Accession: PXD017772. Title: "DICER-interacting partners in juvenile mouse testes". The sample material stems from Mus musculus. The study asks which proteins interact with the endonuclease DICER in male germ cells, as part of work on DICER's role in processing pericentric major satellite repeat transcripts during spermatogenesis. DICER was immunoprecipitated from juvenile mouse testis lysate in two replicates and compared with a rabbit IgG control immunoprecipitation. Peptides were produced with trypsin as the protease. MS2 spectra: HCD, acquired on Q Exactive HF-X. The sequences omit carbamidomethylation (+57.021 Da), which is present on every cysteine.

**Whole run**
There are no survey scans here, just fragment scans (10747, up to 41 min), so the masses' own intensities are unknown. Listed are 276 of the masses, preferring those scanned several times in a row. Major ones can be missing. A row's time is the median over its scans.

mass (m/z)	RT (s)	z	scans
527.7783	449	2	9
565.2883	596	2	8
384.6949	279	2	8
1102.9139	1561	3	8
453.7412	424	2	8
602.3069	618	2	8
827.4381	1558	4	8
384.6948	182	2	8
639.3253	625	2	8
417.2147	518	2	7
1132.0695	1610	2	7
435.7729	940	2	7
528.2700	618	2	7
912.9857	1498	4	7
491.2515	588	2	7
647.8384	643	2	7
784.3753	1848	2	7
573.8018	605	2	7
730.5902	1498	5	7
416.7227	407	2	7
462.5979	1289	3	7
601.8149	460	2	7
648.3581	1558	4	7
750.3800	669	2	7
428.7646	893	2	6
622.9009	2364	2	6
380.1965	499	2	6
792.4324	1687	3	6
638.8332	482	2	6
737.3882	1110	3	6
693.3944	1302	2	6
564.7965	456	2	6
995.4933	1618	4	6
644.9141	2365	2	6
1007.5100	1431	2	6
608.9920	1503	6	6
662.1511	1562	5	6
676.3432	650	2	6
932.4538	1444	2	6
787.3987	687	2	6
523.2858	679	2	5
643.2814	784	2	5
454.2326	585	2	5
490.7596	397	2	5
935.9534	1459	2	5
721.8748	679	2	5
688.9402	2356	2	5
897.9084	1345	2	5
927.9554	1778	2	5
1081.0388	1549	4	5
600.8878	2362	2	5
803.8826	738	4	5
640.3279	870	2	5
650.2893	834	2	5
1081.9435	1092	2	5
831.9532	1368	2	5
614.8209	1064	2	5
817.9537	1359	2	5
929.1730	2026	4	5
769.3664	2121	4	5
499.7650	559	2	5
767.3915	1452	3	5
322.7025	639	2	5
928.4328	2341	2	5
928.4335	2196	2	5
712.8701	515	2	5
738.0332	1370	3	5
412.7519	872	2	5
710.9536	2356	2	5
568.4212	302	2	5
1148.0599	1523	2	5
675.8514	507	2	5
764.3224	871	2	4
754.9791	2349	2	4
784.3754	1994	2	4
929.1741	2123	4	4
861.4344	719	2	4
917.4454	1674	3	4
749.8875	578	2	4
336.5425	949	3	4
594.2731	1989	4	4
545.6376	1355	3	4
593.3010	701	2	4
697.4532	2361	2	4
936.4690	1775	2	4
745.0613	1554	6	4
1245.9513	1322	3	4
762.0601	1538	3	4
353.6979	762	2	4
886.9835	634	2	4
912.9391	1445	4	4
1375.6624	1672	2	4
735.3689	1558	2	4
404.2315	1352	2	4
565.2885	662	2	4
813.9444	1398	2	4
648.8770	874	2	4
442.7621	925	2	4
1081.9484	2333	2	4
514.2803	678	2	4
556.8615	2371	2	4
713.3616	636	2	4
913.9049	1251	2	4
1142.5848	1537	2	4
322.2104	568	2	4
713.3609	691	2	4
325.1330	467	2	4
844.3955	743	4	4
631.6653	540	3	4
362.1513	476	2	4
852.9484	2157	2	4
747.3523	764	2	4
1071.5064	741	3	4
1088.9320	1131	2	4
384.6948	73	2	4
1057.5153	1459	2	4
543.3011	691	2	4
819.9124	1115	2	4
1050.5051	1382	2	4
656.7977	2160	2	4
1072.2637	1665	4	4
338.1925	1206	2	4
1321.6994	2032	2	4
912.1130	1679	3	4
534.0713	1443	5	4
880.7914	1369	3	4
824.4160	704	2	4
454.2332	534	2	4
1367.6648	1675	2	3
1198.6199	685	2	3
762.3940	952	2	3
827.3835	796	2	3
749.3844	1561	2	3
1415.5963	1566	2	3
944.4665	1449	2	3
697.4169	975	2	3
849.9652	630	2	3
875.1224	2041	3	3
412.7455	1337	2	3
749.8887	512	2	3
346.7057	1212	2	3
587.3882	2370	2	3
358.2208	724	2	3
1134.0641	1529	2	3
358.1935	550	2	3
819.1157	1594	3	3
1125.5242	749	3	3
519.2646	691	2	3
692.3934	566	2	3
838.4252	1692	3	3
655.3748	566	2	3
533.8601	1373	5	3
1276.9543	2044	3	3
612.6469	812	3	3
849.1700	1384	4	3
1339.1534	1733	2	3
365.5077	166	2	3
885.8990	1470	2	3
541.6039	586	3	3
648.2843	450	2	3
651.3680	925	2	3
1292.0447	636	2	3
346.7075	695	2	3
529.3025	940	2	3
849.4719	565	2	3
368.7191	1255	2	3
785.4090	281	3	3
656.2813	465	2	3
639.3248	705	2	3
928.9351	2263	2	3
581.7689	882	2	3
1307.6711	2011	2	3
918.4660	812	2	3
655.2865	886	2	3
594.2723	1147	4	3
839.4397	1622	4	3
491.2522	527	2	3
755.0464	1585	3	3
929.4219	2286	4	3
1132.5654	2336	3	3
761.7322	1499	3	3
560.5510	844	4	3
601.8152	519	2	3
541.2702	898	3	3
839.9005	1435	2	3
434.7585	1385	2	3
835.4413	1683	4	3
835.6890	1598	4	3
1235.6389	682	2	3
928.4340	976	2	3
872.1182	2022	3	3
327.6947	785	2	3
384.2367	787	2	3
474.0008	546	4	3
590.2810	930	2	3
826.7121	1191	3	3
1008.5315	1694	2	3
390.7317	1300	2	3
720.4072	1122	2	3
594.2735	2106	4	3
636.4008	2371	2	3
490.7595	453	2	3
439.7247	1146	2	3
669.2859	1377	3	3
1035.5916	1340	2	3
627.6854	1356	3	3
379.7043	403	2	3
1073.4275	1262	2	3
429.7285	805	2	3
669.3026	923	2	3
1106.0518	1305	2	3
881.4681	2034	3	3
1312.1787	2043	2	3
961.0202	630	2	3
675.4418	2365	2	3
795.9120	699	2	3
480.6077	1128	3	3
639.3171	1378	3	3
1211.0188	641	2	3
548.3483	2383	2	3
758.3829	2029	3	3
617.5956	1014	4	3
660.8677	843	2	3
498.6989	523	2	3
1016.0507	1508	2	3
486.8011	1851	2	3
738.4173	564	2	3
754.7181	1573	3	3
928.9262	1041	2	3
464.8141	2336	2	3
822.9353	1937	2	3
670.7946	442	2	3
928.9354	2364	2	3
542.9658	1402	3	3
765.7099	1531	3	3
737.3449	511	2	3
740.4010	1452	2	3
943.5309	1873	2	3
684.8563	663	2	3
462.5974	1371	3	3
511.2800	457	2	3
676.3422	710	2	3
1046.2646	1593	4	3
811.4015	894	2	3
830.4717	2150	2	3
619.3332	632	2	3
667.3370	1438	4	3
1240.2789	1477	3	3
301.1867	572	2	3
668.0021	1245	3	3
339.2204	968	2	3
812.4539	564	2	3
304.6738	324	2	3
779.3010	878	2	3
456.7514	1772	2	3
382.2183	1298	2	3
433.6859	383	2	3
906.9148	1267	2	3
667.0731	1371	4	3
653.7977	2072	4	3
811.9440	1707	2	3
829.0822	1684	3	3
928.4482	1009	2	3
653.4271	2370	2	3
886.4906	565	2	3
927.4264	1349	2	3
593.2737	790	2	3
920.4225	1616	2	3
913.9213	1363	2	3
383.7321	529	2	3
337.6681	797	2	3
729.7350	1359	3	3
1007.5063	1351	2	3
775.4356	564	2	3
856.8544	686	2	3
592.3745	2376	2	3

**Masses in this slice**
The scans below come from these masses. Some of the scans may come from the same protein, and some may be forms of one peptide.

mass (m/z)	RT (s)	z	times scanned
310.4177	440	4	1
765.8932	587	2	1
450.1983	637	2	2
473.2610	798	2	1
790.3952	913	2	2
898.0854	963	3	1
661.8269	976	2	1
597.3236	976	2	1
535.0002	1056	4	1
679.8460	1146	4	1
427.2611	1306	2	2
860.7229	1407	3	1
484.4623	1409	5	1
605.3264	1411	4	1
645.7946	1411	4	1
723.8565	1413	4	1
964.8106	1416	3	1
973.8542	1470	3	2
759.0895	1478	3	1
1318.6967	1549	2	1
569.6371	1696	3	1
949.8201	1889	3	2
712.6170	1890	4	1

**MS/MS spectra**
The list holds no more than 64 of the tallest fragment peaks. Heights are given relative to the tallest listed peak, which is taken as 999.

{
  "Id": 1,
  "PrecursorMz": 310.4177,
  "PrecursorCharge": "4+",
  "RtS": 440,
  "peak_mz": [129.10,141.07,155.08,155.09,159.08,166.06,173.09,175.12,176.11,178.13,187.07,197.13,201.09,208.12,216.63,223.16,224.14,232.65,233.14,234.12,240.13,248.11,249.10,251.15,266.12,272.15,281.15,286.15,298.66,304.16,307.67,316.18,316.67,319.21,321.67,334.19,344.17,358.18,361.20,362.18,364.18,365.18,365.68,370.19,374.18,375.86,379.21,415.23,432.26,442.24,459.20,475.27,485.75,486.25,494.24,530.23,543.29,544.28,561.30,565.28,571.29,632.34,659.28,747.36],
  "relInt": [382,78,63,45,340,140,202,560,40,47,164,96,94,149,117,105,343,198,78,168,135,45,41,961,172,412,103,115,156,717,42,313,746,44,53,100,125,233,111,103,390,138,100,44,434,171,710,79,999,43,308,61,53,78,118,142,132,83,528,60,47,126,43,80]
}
Putative peptide: LHQLDAEKER 0.99
Source protein: Tripeptidyl-peptidase 2 (Tpp2, Q64514)
Peak annotations:
- internal DA-28, 159.08
- internal AE-28, 173.09
- y1, 175.12
- internal DA, 187.07
- internal AE, 201.09
- y3-17^2, 208.12
- y3^2, 216.63
- a2, 223.16
- b2-18, 233.14
- b2, 251.15
- internal HQ, 266.12
- y4-18^2, 272.15
- y4^2, 281.15
- y2-18, 286.15
- y2, 304.16
- y5-18^2, 307.67
- y5^2, 316.67
- b3-18, 361.20
- b3-17, 362.18
- y6-18^2, 365.18
- y6-17^2, 365.68
- y6^2, 374.18
- y9^3, 375.86
- b3, 379.21
- y3-17, 415.23
- y3, 432.26
- b4-17, 475.27
- y8-18^2, 485.75
- y8-17^2, 486.25
- internal HQLD, 494.24
- y4-18, 543.29
- y4, 561.30
- y5, 632.34
- y6, 747.36

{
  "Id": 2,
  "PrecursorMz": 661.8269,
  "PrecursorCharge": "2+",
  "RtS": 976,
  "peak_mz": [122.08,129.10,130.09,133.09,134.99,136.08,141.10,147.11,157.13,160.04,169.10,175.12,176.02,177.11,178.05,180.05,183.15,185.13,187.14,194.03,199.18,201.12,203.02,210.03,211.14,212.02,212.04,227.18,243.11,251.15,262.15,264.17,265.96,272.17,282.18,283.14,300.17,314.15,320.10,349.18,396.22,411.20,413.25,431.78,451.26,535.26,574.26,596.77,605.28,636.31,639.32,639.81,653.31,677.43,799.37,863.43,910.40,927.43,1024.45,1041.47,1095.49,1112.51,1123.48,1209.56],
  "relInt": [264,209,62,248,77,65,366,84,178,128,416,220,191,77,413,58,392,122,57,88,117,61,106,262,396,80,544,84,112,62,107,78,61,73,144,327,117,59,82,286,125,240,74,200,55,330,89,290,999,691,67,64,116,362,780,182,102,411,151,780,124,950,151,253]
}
Putative peptide: LPANQYTWSSR 0.99
Source protein: Tripeptidyl-peptidase 2 (Tpp2, Q64514)
Peak annotations:
- immonium Y, 136.08
- internal PA-28, 141.10
- internal PA, 169.10
- y1, 175.12
- a2, 183.15
- b2, 211.14
- internal NQ, 243.11
- y2, 262.15
- b3-18, 264.17
- b3, 282.18
- internal PAN, 283.14
- internal ANQ, 314.15
- y3, 349.18
- b4, 396.22
- internal PANQ, 411.20
- y4, 535.26
- internal PANQY, 574.26
- y10-17^2, 596.77
- y10^2, 605.28
- y5, 636.31
- precursor-17^2, 653.31
- y6, 799.37
- y7-17, 910.40
- y7, 927.43
- y8-17, 1024.45
- y8, 1041.47
- y9-17, 1095.49
- y9, 1112.51
- y10, 1209.56

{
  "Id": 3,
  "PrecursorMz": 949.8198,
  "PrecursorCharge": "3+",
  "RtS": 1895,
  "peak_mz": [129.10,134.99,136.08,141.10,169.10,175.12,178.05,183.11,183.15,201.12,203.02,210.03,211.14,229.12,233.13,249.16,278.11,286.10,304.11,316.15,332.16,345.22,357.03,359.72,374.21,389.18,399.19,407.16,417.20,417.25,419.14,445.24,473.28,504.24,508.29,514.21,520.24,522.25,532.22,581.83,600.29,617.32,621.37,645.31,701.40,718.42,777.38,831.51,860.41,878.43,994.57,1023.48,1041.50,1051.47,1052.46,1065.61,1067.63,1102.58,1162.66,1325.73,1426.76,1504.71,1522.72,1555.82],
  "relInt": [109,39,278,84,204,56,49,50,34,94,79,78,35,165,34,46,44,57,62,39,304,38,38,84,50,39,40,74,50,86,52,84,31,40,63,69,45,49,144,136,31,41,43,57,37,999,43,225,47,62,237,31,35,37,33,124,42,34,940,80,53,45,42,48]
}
Putative peptide: LDSTDIYNELKETYPAYLPLYVAR 0.99
Source protein: Tripeptidyl-peptidase 2 (Tpp2, Q64514)
Peak annotations:
- immonium Y, 136.08
- internal PA-28, 141.10
- internal PA, 169.10
- y1, 175.12
- internal LP-28, 183.15
- a2, 201.12
- internal LP, 211.14
- b2, 229.12
- internal YN, 278.11
- internal DST-18, 286.10
- internal DST, 304.11
- b3, 316.15
- internal YPA, 332.16
- y3, 345.22
- y6^2, 359.72
- internal YLP, 374.21
- b4-18, 399.19
- internal YNE, 407.16
- b4, 417.20
- internal DSTD, 419.14
- internal PAYL, 445.24
- internal PLYV, 473.28
- y4, 508.29
- b5-18, 514.21
- internal IYNE, 520.24
- internal KETY, 522.25
- b5, 532.22
- y10^2, 581.83
- y5, 621.37
- b6, 645.31
- y6-17, 701.40
- y6, 718.42
- y7, 831.51
- y8, 994.57
- y9, 1065.61
- y10, 1162.66
- y11, 1325.73
- y12, 1426.76
- b13-18, 1504.71
- b13, 1522.72
- y13, 1555.82

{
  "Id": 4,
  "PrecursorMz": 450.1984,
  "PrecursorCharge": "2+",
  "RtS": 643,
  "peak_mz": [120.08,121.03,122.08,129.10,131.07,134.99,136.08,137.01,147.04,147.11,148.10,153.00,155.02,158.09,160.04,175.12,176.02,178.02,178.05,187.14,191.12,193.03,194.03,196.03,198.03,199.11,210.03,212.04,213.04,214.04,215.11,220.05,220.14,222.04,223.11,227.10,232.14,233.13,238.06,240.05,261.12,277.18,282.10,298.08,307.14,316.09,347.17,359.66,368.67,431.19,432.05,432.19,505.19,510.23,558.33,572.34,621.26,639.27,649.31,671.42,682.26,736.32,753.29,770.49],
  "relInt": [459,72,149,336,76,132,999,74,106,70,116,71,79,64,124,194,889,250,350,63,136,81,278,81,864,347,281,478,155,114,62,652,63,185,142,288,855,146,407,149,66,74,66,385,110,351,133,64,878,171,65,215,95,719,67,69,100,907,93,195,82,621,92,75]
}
Putative peptide: YPEYDGR 0.99
Source protein: Tripeptidyl-peptidase 2 (Tpp2, Q64514)
Peak annotations:
- immonium Y, 136.08
- y1-17, 158.09
- y1, 175.12
- y2-17, 215.11
- y2, 232.14
- a2, 233.13
- b2, 261.12
- y3, 347.17
- y6-18^2, 359.66
- y6^2, 368.67
- internal PEYD, 505.19
- y4, 510.23
- y5-18, 621.26
- y5, 639.27
- y6, 736.32

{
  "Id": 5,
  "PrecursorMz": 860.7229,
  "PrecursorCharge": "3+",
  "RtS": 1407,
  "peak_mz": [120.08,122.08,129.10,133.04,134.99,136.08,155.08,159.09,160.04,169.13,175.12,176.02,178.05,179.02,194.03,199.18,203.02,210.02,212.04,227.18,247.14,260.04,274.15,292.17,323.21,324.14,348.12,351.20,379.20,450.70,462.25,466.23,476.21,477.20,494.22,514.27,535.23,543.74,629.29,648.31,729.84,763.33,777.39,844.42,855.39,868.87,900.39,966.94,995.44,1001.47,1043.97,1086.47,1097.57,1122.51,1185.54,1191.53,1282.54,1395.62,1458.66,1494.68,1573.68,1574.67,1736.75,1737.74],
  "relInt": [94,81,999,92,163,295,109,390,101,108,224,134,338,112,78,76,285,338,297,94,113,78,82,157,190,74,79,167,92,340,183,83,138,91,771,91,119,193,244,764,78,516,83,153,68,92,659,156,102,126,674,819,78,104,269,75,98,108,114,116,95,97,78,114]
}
Putative peptide: KYSDPGPVYDCLVWHDGETWR 0.99
Source protein: Tripeptidyl-peptidase 2 (Tpp2, Q64514)
Peak annotations:
- immonium C(cam), 133.04
- immonium Y, 136.08
- internal PG, 155.08
- immonium W, 159.09
- y1, 175.12
- b2-18, 274.15
- b2, 292.17
- internal WH, 324.14
- a3, 351.20
- b3, 379.20
- y7^2, 450.70
- y3, 462.25
- a4, 466.23
- b4-18, 476.21
- b4-17, 477.20
- b4, 494.22
- internal PGPVY, 514.27
- y8-17^2, 535.23
- y8^2, 543.74
- internal PGPVYD, 629.29
- y11^2, 729.84
- y6, 763.33
- b8, 844.42
- y13^2, 868.87
- y7, 900.39
- b16^2, 966.94
- b17^2, 995.44
- y17^2, 1043.97
- y8, 1086.47
- b10, 1122.51
- y9, 1185.54
- b11, 1282.54
- b12, 1395.62
- y11, 1458.66
- b13, 1494.68
- y12, 1573.68
- y13, 1736.75
- y13 iso1, 1737.74

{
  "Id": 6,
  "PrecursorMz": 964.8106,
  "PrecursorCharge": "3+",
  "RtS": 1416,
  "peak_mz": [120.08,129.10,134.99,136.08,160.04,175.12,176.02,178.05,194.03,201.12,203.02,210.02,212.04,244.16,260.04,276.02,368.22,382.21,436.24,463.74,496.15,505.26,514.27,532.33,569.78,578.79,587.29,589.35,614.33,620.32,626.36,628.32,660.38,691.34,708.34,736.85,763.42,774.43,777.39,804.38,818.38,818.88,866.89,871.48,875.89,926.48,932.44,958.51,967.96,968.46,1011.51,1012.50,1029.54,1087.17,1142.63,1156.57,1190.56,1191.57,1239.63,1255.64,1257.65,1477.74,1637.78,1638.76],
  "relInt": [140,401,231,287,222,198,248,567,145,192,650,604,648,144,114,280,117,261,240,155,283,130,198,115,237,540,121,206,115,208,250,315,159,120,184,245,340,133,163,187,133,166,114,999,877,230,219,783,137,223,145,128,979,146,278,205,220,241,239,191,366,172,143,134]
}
Putative peptide: GLREGLHYTEVCGYDIASPNAGPLFR 0.99
Source protein: Tripeptidyl-peptidase 2 (Tpp2, Q64514)
Peak annotations:
- immonium F, 120.08
- immonium Y, 136.08
- y1, 175.12
- b7^2, 382.21
- y8^2, 436.24
- b8^2, 463.74
- internal CGYD, 496.15
- b9-18^2, 505.26
- b9^2, 514.27
- y4, 532.33
- b10-18^2, 569.78
- b10^2, 578.79
- y5, 589.35
- y12-18^2, 620.32
- b6, 626.36
- b11^2, 628.32
- y6, 660.38
- b12^2, 708.34
- b13^2, 736.85
- b7, 763.42
- y7, 774.43
- b14^2, 818.38
- b14^2 iso1, 818.88
- b15-18^2, 866.89
- y8, 871.48
- b15^2, 875.89
- b8, 926.48
- b16^2, 932.44
- y9, 958.51
- b17^2, 967.96
- b17^2 iso1, 968.46
- y10, 1029.54
- y11, 1142.63
- b10, 1156.57
- b11, 1255.64
- y12, 1257.65
- y14, 1477.74
- y15, 1637.78

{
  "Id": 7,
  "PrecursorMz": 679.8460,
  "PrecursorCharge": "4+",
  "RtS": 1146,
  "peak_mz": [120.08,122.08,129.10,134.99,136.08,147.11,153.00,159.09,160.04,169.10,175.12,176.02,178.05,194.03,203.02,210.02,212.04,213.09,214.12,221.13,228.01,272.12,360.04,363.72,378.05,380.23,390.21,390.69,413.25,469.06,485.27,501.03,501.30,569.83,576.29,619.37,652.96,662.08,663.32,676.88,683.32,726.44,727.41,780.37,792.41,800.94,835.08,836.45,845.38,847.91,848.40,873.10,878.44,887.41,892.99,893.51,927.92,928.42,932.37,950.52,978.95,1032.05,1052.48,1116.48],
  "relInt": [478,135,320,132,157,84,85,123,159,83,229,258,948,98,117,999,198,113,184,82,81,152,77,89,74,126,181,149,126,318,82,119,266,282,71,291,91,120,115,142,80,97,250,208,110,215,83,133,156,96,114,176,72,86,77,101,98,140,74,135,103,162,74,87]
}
Putative peptide: VNESSHYDLAFTDVHFKPGQIRR 0.99
Source protein: Tripeptidyl-peptidase 2 (Tpp2, Q64514)
Peak annotations:
- immonium F, 120.08
- immonium Y, 136.08
- y1, 175.12
- b2, 214.12
- y6^2, 363.72
- y9^3, 380.23
- y10^3, 413.25
- y12^3, 485.27
- y8^2, 501.30
- y9^2, 569.83
- y10^2, 619.37
- y11^2, 676.88
- y6, 726.44
- y12^2, 727.41
- y13^2, 800.94
- y21^3, 835.08
- y14^2, 836.45
- y22^3, 873.10
- y15^2, 892.99
- b8, 932.37
- y16^2, 950.52
- y17^2, 1032.05
- b10, 1116.48

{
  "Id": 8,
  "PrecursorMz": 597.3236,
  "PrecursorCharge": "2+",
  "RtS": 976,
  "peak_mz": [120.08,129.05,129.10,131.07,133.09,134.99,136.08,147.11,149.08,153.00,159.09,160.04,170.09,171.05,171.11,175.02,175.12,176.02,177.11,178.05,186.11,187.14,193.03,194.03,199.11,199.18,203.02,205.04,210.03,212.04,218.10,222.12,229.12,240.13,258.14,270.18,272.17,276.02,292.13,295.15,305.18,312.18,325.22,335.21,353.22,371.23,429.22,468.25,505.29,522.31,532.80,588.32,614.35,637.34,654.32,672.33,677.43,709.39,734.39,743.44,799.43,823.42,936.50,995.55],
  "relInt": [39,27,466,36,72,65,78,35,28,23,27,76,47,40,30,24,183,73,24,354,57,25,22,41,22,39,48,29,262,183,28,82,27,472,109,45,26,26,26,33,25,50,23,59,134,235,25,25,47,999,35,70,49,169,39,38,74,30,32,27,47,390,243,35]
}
Putative peptide: EKIWDPIHR 0.99
Source protein: Tripeptidyl-peptidase 2 (Tpp2, Q64514)
Peak annotations:
- immonium W, 159.09
- y1, 175.12
- b2-18, 240.13
- b2, 258.14
- y2-17, 295.15
- y2, 312.18
- b3-18, 353.22
- b3, 371.23
- y4-17, 505.29
- y4, 522.31
- y8^2, 532.80
- precursor-18^2, 588.32
- y5, 637.34
- b5-18, 654.32
- y6, 823.42
- y7, 936.50

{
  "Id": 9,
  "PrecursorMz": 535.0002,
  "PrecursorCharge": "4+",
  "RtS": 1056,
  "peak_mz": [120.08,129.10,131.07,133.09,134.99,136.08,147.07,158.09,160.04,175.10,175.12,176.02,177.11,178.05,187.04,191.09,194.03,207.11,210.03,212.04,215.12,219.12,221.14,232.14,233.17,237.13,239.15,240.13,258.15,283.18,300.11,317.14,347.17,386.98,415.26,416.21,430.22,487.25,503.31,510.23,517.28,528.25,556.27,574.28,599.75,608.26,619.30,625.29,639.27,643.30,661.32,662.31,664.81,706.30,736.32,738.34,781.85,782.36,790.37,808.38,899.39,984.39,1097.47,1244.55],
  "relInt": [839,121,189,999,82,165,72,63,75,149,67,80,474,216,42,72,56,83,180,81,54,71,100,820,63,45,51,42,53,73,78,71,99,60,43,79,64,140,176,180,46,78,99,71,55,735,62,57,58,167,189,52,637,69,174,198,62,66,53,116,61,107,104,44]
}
Putative peptide: KETGASSFLCRYPEYDGR via the M+1 peak 0.99
Source protein: Tripeptidyl-peptidase 2 (Tpp2, Q64514)
Peak annotations:
- immonium F, 120.08
- immonium Y, 136.08
- y1-17, 158.09
- y1, 175.12
- y2-17, 215.12
- y2, 232.14
- b2-18, 240.13
- b2, 258.15
- internal CR, 317.14
- y3, 347.17
- b4, 416.21
- internal LCR, 430.22
- b5, 487.25
- y4, 510.23
- y8^2, 528.25
- b6-18, 556.27
- b6, 574.28
- y9-17^2, 599.75
- y9^2, 608.26
- b11^2, 619.30
- y5, 639.27
- b7-18, 643.30
- b7, 661.32
- y10^2, 664.81
- y6, 736.32
- y11^2, 738.34
- y12^2, 781.85
- y12^2 iso1, 782.36
- b8-18, 790.37
- b8, 808.38
- y7, 899.39

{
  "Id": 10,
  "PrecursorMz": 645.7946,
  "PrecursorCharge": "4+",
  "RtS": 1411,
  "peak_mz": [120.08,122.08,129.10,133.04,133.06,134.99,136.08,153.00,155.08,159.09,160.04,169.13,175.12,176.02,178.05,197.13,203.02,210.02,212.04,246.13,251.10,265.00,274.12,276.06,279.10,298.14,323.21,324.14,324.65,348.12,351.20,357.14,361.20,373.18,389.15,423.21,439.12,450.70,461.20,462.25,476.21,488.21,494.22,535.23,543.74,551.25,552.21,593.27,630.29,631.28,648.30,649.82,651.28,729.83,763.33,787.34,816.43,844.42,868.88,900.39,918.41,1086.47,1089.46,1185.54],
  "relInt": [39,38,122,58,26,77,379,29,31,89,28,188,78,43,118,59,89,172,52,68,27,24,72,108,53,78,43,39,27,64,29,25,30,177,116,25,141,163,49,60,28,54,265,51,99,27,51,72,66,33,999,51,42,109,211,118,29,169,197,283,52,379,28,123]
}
Same neutral mass as scan 5, in a different charge state and at about the same time. The peaks in common include scan 5's y6, y7, y7^2, y8, y8^2, y9, y11^2 and y13^2.
Putative peptide: KYSDPGPVYDCLVWHDGETWR 0.99
Source protein: Tripeptidyl-peptidase 2 (Tpp2, Q64514)
Peak annotations:
- immonium C(cam), 133.04
- immonium Y, 136.08
- internal PG, 155.08
- immonium W, 159.09
- internal PV-28, 169.13
- y1, 175.12
- internal PV, 197.13
- internal CL-28, 246.13
- internal YS, 251.10
- internal CL, 274.12
- internal DC, 276.06
- internal YD, 279.10
- internal WH, 324.14
- b6^2, 324.65
- a3, 351.20
- internal SDPG, 357.14
- y2, 361.20
- b7^2, 373.18
- internal DCL, 389.15
- internal VWH, 423.21
- internal YDC, 439.12
- y7^2, 450.70
- y3, 462.25
- b4-18, 476.21
- internal DCLV, 488.21
- b4, 494.22
- y8-17^2, 535.23
- y8^2, 543.74
- y18^4, 551.25
- internal YDCL, 552.21
- y9^2, 593.27
- b6-18, 630.29
- b6, 648.30
- y10^2, 649.82
- y11^2, 729.83
- y6, 763.33
- y12^2, 787.34
- a8, 816.43
- b8, 844.42
- y13^2, 868.88
- y7, 900.39
- y14^2, 918.41
- y8, 1086.47
- y9, 1185.54

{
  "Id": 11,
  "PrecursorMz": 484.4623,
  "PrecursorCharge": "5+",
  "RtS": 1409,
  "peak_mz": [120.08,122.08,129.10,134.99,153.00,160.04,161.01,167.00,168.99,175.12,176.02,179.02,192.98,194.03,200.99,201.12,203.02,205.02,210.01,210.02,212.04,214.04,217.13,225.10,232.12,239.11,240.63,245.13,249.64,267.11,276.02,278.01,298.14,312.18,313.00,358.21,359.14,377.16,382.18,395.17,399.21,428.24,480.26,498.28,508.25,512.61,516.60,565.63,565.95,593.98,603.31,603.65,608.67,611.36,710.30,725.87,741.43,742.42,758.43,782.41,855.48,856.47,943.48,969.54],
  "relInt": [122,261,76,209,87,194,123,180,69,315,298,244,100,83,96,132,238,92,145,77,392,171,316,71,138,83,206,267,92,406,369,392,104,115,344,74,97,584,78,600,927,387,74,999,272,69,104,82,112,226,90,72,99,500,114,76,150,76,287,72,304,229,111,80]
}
Putative peptide: HEQISDLDRLKDLPFIVSHR 0.99
Source protein: Tripeptidyl-peptidase 2 (Tpp2, Q64514)
Peak annotations:
- immonium F, 120.08
- y1, 175.12
- internal IS, 201.12
- internal PF-28, 217.13
- internal SH, 225.10
- a2, 239.11
- internal PF, 245.13
- y4^2, 249.64
- b2, 267.11
- b5^2, 298.14
- y2, 312.18
- internal LPF, 358.21
- b3-18, 377.16
- y3-17, 382.18
- b3, 395.17
- y3, 399.21
- y7^2, 428.24
- y4-18, 480.26
- y4, 498.28
- b4, 508.25
- b15^3, 603.31
- y15^3, 608.67
- y5, 611.36
- b6, 710.30
- b12^2, 725.87
- y6, 758.43
- b13^2, 782.41
- y7, 855.48

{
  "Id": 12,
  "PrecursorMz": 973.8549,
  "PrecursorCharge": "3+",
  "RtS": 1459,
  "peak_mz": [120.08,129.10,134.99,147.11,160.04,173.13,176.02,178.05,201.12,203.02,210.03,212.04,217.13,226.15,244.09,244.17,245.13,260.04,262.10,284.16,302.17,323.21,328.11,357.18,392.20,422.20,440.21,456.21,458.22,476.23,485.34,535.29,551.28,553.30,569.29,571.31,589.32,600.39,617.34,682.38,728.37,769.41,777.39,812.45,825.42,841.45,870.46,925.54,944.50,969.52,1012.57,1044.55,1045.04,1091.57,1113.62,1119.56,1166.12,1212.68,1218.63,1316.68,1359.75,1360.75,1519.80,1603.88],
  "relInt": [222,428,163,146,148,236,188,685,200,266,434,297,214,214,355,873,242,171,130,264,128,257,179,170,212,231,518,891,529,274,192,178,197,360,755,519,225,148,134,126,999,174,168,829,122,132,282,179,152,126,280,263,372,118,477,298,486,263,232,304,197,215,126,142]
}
Putative peptide: SSSLTLPPKYNQPFFVTSLPDDKIPK 0.99
Source protein: Tripeptidyl-peptidase 2 (Tpp2, Q64514)
Peak annotations:
- immonium F, 120.08
- y1-18, 129.10
- y1, 147.11
- y2-18, 226.15
- b3-18, 244.09
- y2, 244.17
- b3, 262.10
- internal SLT-18, 284.16
- internal SLT, 302.17
- internal PPK, 323.21
- internal PDD, 328.11
- b4-18, 357.18
- internal PFF, 392.20
- internal PDDK, 456.21
- b5-18, 458.22
- b5, 476.23
- y4, 485.34
- internal PDDKI, 569.29
- b6-18, 571.31
- b6, 589.32
- internal PPKYNQ, 728.37
- y7, 812.45
- y8, 925.54
- y9, 1012.57
- y10, 1113.62
- y20^2, 1166.12
- y11, 1212.68
- b12, 1316.68
- y12, 1359.75
- y12 iso1, 1360.75
- y14, 1603.88

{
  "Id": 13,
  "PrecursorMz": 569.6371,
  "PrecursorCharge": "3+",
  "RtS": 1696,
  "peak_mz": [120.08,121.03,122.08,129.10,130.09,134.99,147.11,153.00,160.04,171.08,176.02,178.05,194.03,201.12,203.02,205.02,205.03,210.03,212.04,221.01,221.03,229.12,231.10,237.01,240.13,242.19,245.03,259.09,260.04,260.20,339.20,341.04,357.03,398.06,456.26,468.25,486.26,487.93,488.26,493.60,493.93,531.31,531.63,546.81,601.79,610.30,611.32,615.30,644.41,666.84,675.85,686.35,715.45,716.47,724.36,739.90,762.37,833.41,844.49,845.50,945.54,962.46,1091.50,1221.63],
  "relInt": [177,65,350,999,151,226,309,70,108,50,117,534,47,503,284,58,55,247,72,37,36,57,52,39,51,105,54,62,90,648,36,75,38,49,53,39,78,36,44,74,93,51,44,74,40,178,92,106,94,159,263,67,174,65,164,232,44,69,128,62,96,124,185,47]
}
Putative peptide: DLKEEFTEALRDLK 0.98
Source protein: Tripeptidyl-peptidase 2 (Tpp2, Q64514)
Peak annotations:
- immonium F, 120.08
- y1-18, 129.10
- y1-17, 130.09
- y1, 147.11
- a2, 201.12
- b2, 229.12
- internal TE, 231.10
- y2-18, 242.19
- internal EE, 259.09
- y2, 260.20
- b3-18, 339.20
- internal ALRD, 456.26
- b4-18, 468.25
- b4, 486.26
- y12^3, 493.60
- y12^3 iso1, 493.93
- y9^2, 546.81
- b5, 615.30
- y5, 644.41
- b11^2, 666.84
- y11^2, 675.85
- y6, 715.45
- b12^2, 724.36
- y12^2, 739.90
- b6, 762.37
- y7, 844.49
- y8, 945.54

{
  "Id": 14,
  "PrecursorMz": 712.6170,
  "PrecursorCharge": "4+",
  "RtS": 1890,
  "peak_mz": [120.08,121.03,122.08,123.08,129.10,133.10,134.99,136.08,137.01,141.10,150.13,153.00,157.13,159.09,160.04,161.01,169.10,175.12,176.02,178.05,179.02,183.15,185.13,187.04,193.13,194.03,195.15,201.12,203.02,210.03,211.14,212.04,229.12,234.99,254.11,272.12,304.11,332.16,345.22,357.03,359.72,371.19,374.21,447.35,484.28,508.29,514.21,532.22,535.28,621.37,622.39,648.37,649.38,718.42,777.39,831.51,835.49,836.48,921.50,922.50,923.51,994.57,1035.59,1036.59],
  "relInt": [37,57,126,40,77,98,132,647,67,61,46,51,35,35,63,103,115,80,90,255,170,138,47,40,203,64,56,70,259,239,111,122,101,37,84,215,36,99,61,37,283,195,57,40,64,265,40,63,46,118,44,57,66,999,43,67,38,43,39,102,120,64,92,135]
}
Same neutral mass as scan 3, in a different charge state and at about the same time. The peaks in common include that scan's y1, y3, y4, y5, y6, y6^2, y7 and y8.
Putative peptide: LDSTDIYNELKETYPAYLPLYVAR 0.90
Source protein: Tripeptidyl-peptidase 2 (Tpp2, Q64514)
Peak annotations:
- immonium Y, 136.08
- y1, 175.12
- a2, 201.12
- b2, 229.12
- internal DST, 304.11
- internal YPA, 332.16
- y3, 345.22
- y6^2, 359.72
- internal YLP, 374.21
- y4, 508.29
- b5-18, 514.21
- b5, 532.22
- y5, 621.37
- y6, 718.42
- y7, 831.51
- y8, 994.57

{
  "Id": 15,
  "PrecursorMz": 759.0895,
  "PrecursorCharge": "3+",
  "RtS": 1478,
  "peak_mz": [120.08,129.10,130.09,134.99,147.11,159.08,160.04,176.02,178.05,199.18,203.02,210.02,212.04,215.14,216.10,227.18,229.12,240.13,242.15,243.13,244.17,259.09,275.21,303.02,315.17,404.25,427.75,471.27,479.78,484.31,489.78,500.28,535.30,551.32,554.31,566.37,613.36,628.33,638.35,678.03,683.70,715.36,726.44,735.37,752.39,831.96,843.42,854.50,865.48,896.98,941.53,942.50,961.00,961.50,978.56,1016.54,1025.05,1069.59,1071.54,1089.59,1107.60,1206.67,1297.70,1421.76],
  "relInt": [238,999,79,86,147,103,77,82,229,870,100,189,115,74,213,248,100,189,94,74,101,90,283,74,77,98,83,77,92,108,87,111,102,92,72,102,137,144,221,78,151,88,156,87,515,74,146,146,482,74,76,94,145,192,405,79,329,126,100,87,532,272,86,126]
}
Putative peptide: LIKEELQSQVELLNSFEKK 0.99
Source protein: Tripeptidyl-peptidase 2 (Tpp2, Q64514)
Peak annotations:
- immonium F, 120.08
- y1-18, 129.10
- y1-17, 130.09
- y1, 147.11
- a2, 199.18
- internal EL-28, 215.14
- internal QS, 216.10
- b2, 227.18
- internal VE, 229.12
- internal LQ, 242.15
- internal EL, 243.13
- internal EE, 259.09
- y2, 275.21
- internal SQV, 315.17
- y3, 404.25
- b7^2, 427.75
- b8^2, 471.27
- b4, 484.31
- y8^2, 489.78
- b9^2, 535.30
- y4, 551.32
- y9^2, 554.31
- b5, 613.36
- y5, 638.35
- y17^3, 683.70
- b6, 726.44
- y6-17, 735.37
- y6, 752.39
- y14^2, 831.96
- b7, 854.50
- y7, 865.48
- b8, 941.53
- y16^2, 961.00
- y16^2 iso1, 961.50
- y8, 978.56
- y17-17^2, 1016.54
- y17^2, 1025.05
- b9, 1069.59
- y9-18, 1089.59
- y9, 1107.60
- y10, 1206.67
- b11, 1297.70
- y12, 1421.76

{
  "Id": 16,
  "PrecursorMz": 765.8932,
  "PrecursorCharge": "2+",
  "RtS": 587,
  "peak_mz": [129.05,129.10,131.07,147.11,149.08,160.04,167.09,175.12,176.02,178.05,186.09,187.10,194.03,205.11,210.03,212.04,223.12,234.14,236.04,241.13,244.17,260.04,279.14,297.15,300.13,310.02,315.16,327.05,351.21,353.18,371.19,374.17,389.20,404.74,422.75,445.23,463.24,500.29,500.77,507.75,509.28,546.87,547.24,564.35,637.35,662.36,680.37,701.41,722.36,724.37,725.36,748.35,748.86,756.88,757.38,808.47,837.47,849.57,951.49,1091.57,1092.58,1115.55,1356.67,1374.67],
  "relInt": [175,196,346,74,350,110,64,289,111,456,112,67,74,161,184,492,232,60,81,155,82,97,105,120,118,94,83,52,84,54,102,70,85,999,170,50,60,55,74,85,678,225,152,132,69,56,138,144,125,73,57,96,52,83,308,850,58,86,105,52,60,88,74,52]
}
Putative peptide: ANNVDYTVHSVRR 0.90
Source protein: Tripeptidyl-peptidase 2 (Tpp2, Q64514)
Peak annotations:
- y1, 175.12
- b2, 186.09
- b3, 300.13
- y4-17, 500.29
- y8-17^2, 500.77
- y8^2, 509.28
- y5-17, 637.35
- precursor-18^2, 756.88
- precursor-17^2, 757.38
- y7-17, 837.47
- y9-17, 1115.55
- b12, 1356.67

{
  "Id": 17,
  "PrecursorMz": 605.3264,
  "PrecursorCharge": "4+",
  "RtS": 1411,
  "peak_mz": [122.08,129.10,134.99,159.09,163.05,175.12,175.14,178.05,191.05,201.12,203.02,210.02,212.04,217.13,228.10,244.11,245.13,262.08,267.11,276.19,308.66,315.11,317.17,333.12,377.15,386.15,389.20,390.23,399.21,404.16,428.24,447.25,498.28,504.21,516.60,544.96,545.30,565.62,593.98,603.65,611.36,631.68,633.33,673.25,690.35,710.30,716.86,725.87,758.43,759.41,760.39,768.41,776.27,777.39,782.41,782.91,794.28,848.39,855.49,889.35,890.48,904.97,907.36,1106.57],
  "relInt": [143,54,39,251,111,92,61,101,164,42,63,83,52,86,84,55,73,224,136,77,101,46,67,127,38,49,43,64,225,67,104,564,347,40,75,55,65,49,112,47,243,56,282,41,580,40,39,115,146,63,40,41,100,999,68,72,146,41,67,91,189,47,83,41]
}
The same neutral mass as scan 11, in a different charge state and at about the same time. Shared peaks include scan 11's b13^2, y1, y3, y4, y5, y6, y7 and y7^2.
Putative peptide: HEQISDLDRLKDLPFIVSHR 0.90
Source protein: Tripeptidyl-peptidase 2 (Tpp2, Q64514)
Peak annotations:
- y1, 175.12
- b2, 267.11
- b3-18, 377.15
- y3, 399.21
- y7^2, 428.24
- y4, 498.28
- y5, 611.36
- b6, 710.30
- b12-18^2, 716.86
- b12^2, 725.87
- y6, 758.43
- b13^2, 782.41
- b13^2 iso1, 782.91
- y7, 855.49

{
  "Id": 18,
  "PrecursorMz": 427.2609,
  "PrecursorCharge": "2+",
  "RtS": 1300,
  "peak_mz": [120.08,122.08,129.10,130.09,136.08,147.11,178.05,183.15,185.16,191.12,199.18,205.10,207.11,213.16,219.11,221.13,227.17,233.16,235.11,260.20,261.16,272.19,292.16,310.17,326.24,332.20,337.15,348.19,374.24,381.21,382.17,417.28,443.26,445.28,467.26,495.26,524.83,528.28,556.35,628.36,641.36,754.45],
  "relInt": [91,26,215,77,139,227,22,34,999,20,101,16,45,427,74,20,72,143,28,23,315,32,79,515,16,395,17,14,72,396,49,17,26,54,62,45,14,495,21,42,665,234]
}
Putative peptide: VLIFAYK 0.99
Source protein: Tripeptidyl-peptidase 2 (Tpp2, Q64514)
Peak annotations:
- immonium F, 120.08
- y1-18, 129.10
- y1-17, 130.09
- immonium Y, 136.08
- y1, 147.11
- a2, 185.16
- internal FA-28, 191.12
- internal LI-28, 199.18
- internal AY-28, 207.11
- b2, 213.16
- internal FA, 219.11
- internal LI, 227.17
- internal IF-28, 233.16
- internal AY, 235.11
- internal IF, 261.16
- y2-18, 292.16
- y2, 310.17
- b3, 326.24
- internal IFA, 332.20
- internal LIF, 374.24
- y3, 381.21
- internal FAY, 382.17
- internal LIFA, 445.28
- internal IFAY, 495.26
- y4, 528.28
- y5, 641.36
- y6, 754.45

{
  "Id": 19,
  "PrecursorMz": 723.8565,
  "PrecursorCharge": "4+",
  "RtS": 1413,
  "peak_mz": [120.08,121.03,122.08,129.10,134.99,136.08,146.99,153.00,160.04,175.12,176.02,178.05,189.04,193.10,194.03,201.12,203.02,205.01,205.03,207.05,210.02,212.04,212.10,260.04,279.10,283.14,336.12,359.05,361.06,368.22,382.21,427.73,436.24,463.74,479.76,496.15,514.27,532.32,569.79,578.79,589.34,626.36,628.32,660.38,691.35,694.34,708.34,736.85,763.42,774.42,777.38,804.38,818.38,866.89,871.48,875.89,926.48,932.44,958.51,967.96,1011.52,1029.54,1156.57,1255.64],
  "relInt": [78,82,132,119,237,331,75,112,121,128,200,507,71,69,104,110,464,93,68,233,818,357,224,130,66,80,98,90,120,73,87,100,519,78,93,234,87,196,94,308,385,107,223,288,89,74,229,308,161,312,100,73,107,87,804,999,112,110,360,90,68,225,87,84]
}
Same neutral mass as scan 6, at another charge and at about the same time. Recurring here: that scan's y4, y5, y6, y7, y8, y8^2, y9 and y10.
Putative peptide: GLREGLHYTEVCGYDIASPNAGPLFR 0.99
Source protein: Tripeptidyl-peptidase 2 (Tpp2, Q64514)
Peak annotations:
- immonium F, 120.08
- immonium Y, 136.08
- y1, 175.12
- internal PN, 212.10
- internal YD, 279.10
- internal PNA, 283.14
- internal GYD, 336.12
- b7^2, 382.21
- y8-17^2, 427.73
- y8^2, 436.24
- b8^2, 463.74
- y9^2, 479.76
- internal CGYD, 496.15
- b9^2, 514.27
- y4, 532.32
- b10-18^2, 569.79
- b10^2, 578.79
- y5, 589.34
- b6, 626.36
- b11^2, 628.32
- y6, 660.38
- b12^2, 708.34
- b13^2, 736.85
- b7, 763.42
- y7, 774.42
- b14^2, 818.38
- b15-18^2, 866.89
- y8, 871.48
- b15^2, 875.89
- b8, 926.48
- b16^2, 932.44
- y9, 958.51
- b17^2, 967.96
- y10, 1029.54
- b10, 1156.57
- b11, 1255.64

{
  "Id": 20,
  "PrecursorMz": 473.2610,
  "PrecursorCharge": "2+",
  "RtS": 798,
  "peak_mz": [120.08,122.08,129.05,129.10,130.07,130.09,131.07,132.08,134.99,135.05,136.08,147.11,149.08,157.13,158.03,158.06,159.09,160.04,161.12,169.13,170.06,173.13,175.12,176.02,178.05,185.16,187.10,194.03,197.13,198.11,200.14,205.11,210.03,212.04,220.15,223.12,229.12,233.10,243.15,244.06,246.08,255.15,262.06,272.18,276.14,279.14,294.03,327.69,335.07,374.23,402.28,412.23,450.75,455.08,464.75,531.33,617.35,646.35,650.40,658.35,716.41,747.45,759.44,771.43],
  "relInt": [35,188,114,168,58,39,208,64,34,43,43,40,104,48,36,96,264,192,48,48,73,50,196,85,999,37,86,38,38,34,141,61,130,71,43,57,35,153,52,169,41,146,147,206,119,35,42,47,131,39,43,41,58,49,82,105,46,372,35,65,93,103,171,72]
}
Putative peptide: WLDEVKR 0.99
Source protein: Lysine-specific demethylase 5C (Kdm5c, P41230)
Peak annotations:
- immonium W, 159.09
- y1, 175.12
- a2, 272.18
- y3, 402.28
- precursor-17^2, 464.75
- y4, 531.33
- y5, 646.35
- y6, 759.44

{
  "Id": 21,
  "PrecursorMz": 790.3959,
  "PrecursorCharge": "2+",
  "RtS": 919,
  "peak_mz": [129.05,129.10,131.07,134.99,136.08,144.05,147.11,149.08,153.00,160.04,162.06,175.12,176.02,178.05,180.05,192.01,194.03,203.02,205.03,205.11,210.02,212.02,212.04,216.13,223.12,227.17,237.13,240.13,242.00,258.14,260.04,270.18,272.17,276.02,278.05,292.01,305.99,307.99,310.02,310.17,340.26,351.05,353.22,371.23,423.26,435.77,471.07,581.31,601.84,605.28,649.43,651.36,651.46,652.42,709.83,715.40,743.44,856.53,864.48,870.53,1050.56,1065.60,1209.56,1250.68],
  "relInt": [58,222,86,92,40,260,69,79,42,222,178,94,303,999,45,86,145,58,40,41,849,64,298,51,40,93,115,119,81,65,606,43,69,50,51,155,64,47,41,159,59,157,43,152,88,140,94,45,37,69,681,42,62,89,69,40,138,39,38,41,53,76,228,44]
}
Relative to scan 2, the neutral mass is about 257.14 Da heavier. Recurring here: scan 2's y1, y10 and y10^2.
Putative peptide: EKLPANQYTWSSR 0.90
Source protein: Tripeptidyl-peptidase 2 (Tpp2, Q64514)
Peak annotations:
- immonium Y, 136.08
- y1, 175.12
- b2-18, 240.13
- b2, 258.14
- b3-18, 353.22
- b3, 371.23
- y10^2, 605.28
- y10, 1209.56

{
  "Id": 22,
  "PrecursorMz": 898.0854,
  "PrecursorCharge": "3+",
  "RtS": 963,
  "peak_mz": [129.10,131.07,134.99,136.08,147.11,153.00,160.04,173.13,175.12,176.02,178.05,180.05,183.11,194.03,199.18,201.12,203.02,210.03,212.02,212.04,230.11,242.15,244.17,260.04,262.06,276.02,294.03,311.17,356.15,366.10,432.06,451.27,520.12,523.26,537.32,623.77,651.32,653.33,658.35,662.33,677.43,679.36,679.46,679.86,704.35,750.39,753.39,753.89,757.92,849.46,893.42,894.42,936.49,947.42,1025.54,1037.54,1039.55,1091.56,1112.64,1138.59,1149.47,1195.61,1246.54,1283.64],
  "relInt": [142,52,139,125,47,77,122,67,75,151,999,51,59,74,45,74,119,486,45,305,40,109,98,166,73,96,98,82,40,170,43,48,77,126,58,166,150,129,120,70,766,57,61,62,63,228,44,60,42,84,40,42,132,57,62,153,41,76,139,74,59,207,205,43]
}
Putative peptide: LQAESKPEESLAYPSDGGEGTGNMPK 0.90
Source protein: Lysine-specific demethylase 5C (Kdm5c, P41230)
Peak annotations:
- y1-18, 129.10
- immonium Y, 136.08
- y1, 147.11
- b2, 242.15
- y2, 244.17
- y13^2, 623.77
- b17-17^2, 893.42
- y10, 947.42
- y12, 1149.47
- y13, 1246.54
- b12, 1283.64

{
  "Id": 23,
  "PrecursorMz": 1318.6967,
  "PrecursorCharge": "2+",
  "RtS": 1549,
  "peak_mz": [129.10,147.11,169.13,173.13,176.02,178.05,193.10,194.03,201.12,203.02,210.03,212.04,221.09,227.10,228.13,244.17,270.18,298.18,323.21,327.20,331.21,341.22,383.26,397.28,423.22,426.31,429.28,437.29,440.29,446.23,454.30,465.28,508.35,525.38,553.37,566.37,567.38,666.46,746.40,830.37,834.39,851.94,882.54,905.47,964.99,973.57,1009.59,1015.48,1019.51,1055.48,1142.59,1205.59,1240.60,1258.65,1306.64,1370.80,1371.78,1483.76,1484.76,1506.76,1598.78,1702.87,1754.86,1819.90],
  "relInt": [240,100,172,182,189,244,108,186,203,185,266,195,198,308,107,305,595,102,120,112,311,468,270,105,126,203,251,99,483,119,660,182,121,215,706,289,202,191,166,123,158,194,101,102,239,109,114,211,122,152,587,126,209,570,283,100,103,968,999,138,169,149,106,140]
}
Putative peptide: GVLIAVLDTGVDPGAPGMQVTTDGKPK 0.99
Source protein: Tripeptidyl-peptidase 2 (Tpp2, Q64514)
Peak annotations:
- a2, 129.10
- y1, 147.11
- y2, 244.17
- b3, 270.18
- b4, 383.26
- a5, 426.31
- y4, 429.28
- b5, 454.30
- a6, 525.38
- b6, 553.37
- b7, 666.46
- y7, 746.40
- y12, 1258.65
- y15, 1483.76
- y15 iso1, 1484.76
- y16, 1598.78
- y18, 1754.86

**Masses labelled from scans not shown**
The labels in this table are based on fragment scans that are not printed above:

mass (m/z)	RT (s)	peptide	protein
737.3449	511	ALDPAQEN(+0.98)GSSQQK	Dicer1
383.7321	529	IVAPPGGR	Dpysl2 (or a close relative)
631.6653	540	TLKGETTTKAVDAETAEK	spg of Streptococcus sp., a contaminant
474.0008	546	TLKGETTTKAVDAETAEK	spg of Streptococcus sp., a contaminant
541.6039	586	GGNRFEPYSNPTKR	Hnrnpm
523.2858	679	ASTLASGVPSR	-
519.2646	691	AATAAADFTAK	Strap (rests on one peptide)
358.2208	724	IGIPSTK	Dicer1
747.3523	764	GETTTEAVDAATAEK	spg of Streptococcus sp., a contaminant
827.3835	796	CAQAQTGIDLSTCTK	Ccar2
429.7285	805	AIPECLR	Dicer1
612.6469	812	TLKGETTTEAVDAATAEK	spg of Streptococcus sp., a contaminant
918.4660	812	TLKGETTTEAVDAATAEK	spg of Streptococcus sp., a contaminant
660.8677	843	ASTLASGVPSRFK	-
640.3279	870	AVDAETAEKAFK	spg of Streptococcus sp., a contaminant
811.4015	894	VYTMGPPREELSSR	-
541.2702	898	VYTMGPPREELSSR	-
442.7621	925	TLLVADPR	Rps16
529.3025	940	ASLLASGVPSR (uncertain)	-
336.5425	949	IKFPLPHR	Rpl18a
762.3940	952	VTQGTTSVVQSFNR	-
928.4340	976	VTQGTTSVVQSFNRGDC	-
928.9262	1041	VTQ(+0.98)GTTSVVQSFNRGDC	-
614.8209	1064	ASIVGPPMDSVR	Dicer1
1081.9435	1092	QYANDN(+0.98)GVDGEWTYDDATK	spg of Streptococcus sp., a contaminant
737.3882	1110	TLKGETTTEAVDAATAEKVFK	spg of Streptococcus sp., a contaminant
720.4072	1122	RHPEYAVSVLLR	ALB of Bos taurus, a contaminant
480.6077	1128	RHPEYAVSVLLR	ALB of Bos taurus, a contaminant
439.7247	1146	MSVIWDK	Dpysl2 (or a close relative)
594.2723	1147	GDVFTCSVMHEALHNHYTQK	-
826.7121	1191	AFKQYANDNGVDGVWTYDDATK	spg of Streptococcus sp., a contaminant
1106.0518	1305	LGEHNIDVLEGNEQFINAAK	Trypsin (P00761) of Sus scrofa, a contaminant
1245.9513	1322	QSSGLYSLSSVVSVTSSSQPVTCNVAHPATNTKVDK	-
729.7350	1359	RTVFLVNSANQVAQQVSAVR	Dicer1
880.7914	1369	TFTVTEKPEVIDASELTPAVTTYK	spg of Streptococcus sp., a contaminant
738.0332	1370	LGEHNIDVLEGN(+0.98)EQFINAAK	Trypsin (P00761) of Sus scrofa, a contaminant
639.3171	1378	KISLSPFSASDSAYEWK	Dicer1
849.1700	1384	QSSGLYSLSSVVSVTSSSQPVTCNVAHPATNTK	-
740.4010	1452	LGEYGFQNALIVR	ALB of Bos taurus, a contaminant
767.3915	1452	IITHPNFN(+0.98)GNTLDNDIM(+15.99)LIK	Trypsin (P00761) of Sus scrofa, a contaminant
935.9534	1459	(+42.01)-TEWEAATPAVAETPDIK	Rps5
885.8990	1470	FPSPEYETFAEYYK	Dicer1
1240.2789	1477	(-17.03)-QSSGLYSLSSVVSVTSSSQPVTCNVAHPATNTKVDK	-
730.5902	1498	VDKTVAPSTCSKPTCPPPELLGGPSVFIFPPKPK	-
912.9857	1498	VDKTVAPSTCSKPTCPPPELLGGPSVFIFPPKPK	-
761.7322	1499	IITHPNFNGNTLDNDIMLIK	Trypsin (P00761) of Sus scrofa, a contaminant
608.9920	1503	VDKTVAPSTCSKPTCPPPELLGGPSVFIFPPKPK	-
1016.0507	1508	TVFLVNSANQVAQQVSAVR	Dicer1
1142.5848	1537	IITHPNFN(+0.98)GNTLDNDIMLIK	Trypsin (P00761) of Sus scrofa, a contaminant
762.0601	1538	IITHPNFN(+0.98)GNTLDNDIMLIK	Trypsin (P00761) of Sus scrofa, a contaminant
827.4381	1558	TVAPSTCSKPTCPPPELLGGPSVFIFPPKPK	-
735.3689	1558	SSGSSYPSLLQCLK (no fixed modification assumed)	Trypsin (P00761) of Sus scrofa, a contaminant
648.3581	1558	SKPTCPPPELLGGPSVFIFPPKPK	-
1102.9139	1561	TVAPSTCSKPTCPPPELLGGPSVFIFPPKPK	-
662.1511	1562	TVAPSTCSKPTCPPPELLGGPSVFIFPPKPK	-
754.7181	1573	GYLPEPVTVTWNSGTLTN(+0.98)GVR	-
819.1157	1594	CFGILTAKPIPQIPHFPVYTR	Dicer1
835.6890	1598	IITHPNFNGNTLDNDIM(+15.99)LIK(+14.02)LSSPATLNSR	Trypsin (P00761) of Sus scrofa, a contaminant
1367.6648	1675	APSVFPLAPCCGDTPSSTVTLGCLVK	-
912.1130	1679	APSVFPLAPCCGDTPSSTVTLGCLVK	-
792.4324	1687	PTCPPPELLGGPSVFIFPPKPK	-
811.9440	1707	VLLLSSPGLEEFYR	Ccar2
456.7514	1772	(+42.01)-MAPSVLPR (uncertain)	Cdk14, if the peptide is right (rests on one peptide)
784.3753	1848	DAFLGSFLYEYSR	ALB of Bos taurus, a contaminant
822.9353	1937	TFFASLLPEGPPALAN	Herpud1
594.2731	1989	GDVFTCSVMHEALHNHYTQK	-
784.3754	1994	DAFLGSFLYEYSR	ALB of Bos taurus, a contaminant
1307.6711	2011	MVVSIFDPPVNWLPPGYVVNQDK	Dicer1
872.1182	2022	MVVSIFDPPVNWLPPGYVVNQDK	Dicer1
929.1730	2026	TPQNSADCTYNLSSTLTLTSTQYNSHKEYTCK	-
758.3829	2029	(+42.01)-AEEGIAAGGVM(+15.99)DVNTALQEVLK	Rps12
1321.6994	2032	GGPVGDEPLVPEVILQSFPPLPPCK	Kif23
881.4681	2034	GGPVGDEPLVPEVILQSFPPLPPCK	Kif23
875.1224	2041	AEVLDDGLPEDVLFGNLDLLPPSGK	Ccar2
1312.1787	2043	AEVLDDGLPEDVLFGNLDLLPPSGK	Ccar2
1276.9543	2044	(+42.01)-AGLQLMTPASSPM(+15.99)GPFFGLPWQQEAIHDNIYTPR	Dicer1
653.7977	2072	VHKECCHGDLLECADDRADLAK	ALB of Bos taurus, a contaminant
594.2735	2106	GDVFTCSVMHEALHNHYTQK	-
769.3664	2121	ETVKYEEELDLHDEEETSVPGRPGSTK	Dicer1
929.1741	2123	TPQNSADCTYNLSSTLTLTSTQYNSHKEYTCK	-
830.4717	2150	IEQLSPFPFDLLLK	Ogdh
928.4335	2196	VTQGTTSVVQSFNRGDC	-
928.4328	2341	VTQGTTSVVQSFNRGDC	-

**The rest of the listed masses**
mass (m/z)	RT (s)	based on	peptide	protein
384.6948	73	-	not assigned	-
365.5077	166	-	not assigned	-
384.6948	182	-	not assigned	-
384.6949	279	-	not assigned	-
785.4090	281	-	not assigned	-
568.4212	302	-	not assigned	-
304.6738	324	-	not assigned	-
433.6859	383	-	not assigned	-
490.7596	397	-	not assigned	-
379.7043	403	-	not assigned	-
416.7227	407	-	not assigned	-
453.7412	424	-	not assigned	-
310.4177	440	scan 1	LHQLDAEKER	Tpp2
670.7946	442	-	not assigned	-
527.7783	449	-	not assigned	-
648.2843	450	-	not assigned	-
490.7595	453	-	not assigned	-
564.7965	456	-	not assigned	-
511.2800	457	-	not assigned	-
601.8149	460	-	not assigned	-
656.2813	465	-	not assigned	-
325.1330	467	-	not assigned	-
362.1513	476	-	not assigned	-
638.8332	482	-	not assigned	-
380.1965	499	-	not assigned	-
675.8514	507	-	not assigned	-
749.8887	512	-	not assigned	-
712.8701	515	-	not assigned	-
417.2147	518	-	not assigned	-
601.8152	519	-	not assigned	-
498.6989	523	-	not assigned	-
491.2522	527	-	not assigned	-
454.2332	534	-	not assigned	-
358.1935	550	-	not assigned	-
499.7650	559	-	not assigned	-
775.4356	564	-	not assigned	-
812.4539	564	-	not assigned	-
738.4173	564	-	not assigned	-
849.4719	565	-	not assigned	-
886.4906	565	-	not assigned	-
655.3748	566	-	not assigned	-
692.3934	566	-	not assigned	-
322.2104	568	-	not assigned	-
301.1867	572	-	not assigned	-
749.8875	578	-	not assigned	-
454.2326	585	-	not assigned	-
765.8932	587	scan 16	ANNVDYTVHSVRR	Tpp2
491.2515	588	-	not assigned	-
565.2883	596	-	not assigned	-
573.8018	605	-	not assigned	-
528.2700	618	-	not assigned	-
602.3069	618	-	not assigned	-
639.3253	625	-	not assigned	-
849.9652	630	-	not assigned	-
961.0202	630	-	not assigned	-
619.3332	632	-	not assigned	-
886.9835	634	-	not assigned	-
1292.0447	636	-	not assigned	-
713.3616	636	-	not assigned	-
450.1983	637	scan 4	YPEYDGR	Tpp2
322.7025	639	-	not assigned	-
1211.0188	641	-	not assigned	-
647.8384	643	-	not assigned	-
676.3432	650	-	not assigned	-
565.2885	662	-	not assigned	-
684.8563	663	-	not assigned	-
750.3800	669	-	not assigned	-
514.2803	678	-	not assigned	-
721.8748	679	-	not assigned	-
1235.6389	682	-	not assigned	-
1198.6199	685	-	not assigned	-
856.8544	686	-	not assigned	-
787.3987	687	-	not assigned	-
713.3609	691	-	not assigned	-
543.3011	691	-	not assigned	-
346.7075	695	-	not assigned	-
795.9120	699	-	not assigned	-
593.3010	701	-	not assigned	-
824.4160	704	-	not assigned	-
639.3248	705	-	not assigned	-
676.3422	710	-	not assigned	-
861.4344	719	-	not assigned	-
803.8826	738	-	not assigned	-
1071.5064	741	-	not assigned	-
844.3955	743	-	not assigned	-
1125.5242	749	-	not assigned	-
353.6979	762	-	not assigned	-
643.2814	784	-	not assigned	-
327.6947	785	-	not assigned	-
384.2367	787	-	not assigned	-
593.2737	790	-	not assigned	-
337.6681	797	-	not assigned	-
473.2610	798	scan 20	WLDEVKR	Kdm5c
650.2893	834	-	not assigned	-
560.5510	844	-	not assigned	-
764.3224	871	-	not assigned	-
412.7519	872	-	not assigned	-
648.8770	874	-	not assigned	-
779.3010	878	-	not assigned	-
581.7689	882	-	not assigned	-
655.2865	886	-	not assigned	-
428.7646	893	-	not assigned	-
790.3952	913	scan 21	EKLPANQYTWSSR	Tpp2
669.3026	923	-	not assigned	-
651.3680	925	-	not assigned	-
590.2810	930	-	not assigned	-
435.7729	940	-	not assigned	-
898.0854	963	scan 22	LQAESKPEESLAYPSDGGEGTGNMPK	Kdm5c
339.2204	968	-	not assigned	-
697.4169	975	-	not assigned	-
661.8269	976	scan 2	LPANQYTWSSR	Tpp2
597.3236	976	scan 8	EKIWDPIHR	Tpp2
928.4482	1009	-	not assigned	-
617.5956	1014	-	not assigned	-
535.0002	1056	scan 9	KETGASSFLCRYPEYDGR via the M+1 peak	Tpp2
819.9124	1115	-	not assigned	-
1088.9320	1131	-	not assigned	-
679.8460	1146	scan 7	VNESSHYDLAFTDVHFKPGQIRR	Tpp2
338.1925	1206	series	likely an ethoxylated polymer, one of a series 44.026 Da apart in neutral mass	-
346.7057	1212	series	likely an ethoxylated polymer, one of a series 44.026 Da apart in neutral mass	-
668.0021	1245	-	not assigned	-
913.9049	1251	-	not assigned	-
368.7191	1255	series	likely an ethoxylated polymer, one of a series 44.026 Da apart in neutral mass	-
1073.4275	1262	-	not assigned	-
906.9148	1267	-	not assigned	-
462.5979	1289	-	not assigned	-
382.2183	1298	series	likely an ethoxylated polymer, one of a series 44.026 Da apart in neutral mass	-
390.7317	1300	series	likely an ethoxylated polymer, one of a series 44.026 Da apart in neutral mass	-
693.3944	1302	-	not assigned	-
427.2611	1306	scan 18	VLIFAYK	Tpp2
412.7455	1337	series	likely an ethoxylated polymer, one of a series 44.026 Da apart in neutral mass	-
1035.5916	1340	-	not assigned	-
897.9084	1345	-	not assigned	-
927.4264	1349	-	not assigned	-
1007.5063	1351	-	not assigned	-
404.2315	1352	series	likely an ethoxylated polymer, one of a series 44.026 Da apart in neutral mass	-
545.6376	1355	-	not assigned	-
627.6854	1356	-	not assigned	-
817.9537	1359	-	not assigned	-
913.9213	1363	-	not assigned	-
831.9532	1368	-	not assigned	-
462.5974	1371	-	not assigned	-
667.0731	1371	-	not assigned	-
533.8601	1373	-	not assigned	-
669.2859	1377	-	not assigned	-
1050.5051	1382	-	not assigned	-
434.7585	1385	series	likely an ethoxylated polymer, one of a series 44.026 Da apart in neutral mass	-
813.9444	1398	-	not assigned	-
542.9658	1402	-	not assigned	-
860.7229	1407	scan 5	KYSDPGPVYDCLVWHDGETWR	Tpp2
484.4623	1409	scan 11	HEQISDLDRLKDLPFIVSHR	Tpp2
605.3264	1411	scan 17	HEQISDLDRLKDLPFIVSHR	Tpp2
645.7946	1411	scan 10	KYSDPGPVYDCLVWHDGETWR	Tpp2
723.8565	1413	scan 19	GLREGLHYTEVCGYDIASPNAGPLFR	Tpp2
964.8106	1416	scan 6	GLREGLHYTEVCGYDIASPNAGPLFR	Tpp2
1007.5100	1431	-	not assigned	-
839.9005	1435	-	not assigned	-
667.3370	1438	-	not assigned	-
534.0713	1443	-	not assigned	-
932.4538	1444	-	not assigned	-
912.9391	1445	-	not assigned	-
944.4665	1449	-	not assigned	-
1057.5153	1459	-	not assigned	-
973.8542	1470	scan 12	SSSLTLPPKYNQPFFVTSLPDDKIPK	Tpp2
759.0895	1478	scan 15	LIKEELQSQVELLNSFEKK	Tpp2
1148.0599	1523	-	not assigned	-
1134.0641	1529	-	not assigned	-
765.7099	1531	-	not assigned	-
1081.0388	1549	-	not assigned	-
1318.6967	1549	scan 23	GVLIAVLDTGVDPGAPGMQVTTDGKPK	Tpp2
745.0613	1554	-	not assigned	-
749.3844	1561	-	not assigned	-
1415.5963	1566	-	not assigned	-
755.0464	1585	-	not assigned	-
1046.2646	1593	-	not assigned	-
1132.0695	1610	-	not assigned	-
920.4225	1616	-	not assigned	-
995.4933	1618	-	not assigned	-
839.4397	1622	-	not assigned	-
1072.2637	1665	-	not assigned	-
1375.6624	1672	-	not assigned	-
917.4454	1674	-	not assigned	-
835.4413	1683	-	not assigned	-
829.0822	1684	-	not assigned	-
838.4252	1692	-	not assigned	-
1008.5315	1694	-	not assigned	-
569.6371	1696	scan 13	DLKEEFTEALRDLK	Tpp2
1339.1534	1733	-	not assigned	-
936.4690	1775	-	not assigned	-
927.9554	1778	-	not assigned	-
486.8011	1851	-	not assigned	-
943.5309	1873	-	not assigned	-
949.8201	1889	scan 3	LDSTDIYNELKETYPAYLPLYVAR	Tpp2
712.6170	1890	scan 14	LDSTDIYNELKETYPAYLPLYVAR	Tpp2
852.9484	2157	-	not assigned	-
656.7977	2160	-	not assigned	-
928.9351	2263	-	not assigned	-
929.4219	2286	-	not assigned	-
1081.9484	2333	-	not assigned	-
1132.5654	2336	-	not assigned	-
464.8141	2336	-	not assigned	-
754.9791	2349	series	likely an ethoxylated polymer, one of a series 44.026 Da apart in neutral mass	-
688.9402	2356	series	likely an ethoxylated polymer, one of a series 44.026 Da apart in neutral mass	-
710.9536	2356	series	likely an ethoxylated polymer, one of a series 44.026 Da apart in neutral mass	-
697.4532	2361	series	likely an ethoxylated polymer, one of a series 44.026 Da apart in neutral mass	-
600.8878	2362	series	likely an ethoxylated polymer, one of a series 44.026 Da apart in neutral mass	-
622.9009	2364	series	likely an ethoxylated polymer, one of a series 44.026 Da apart in neutral mass	-
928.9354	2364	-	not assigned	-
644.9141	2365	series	likely an ethoxylated polymer, one of a series 44.026 Da apart in neutral mass	-
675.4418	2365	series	likely an ethoxylated polymer, one of a series 44.026 Da apart in neutral mass	-
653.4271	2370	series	likely an ethoxylated polymer, one of a series 44.026 Da apart in neutral mass	-
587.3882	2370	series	likely an ethoxylated polymer, one of a series 44.026 Da apart in neutral mass	-
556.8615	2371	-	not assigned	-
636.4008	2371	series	likely an ethoxylated polymer, one of a series 44.026 Da apart in neutral mass	-
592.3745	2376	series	likely an ethoxylated polymer, one of a series 44.026 Da apart in neutral mass	-
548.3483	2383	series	likely an ethoxylated polymer, one of a series 44.026 Da apart in neutral mass	-

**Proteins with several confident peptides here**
- Scans 1, 2, 3, 4, 5, 6, 7, 8, 9, 10, 11, 12, 13, 14, 15, 16, 17, 18, 19, 21 and 23: 17 peptides of Tripeptidyl-peptidase 2 (Tpp2, Q64514). These scans cover residues 19-63, 135-143, 169-207, 400-412, 468-480, 603-628, 639-661, 894-913, 936-961, 1029-1042, 1049-1082 and 1194-1200 of its 1262 residues.
- Scans 20 and 22: 2 peptides of Lysine-specific demethylase 5C (Kdm5c, P41230). These scans cover residues 930-936 and 1315-1340 of its 1554 residues.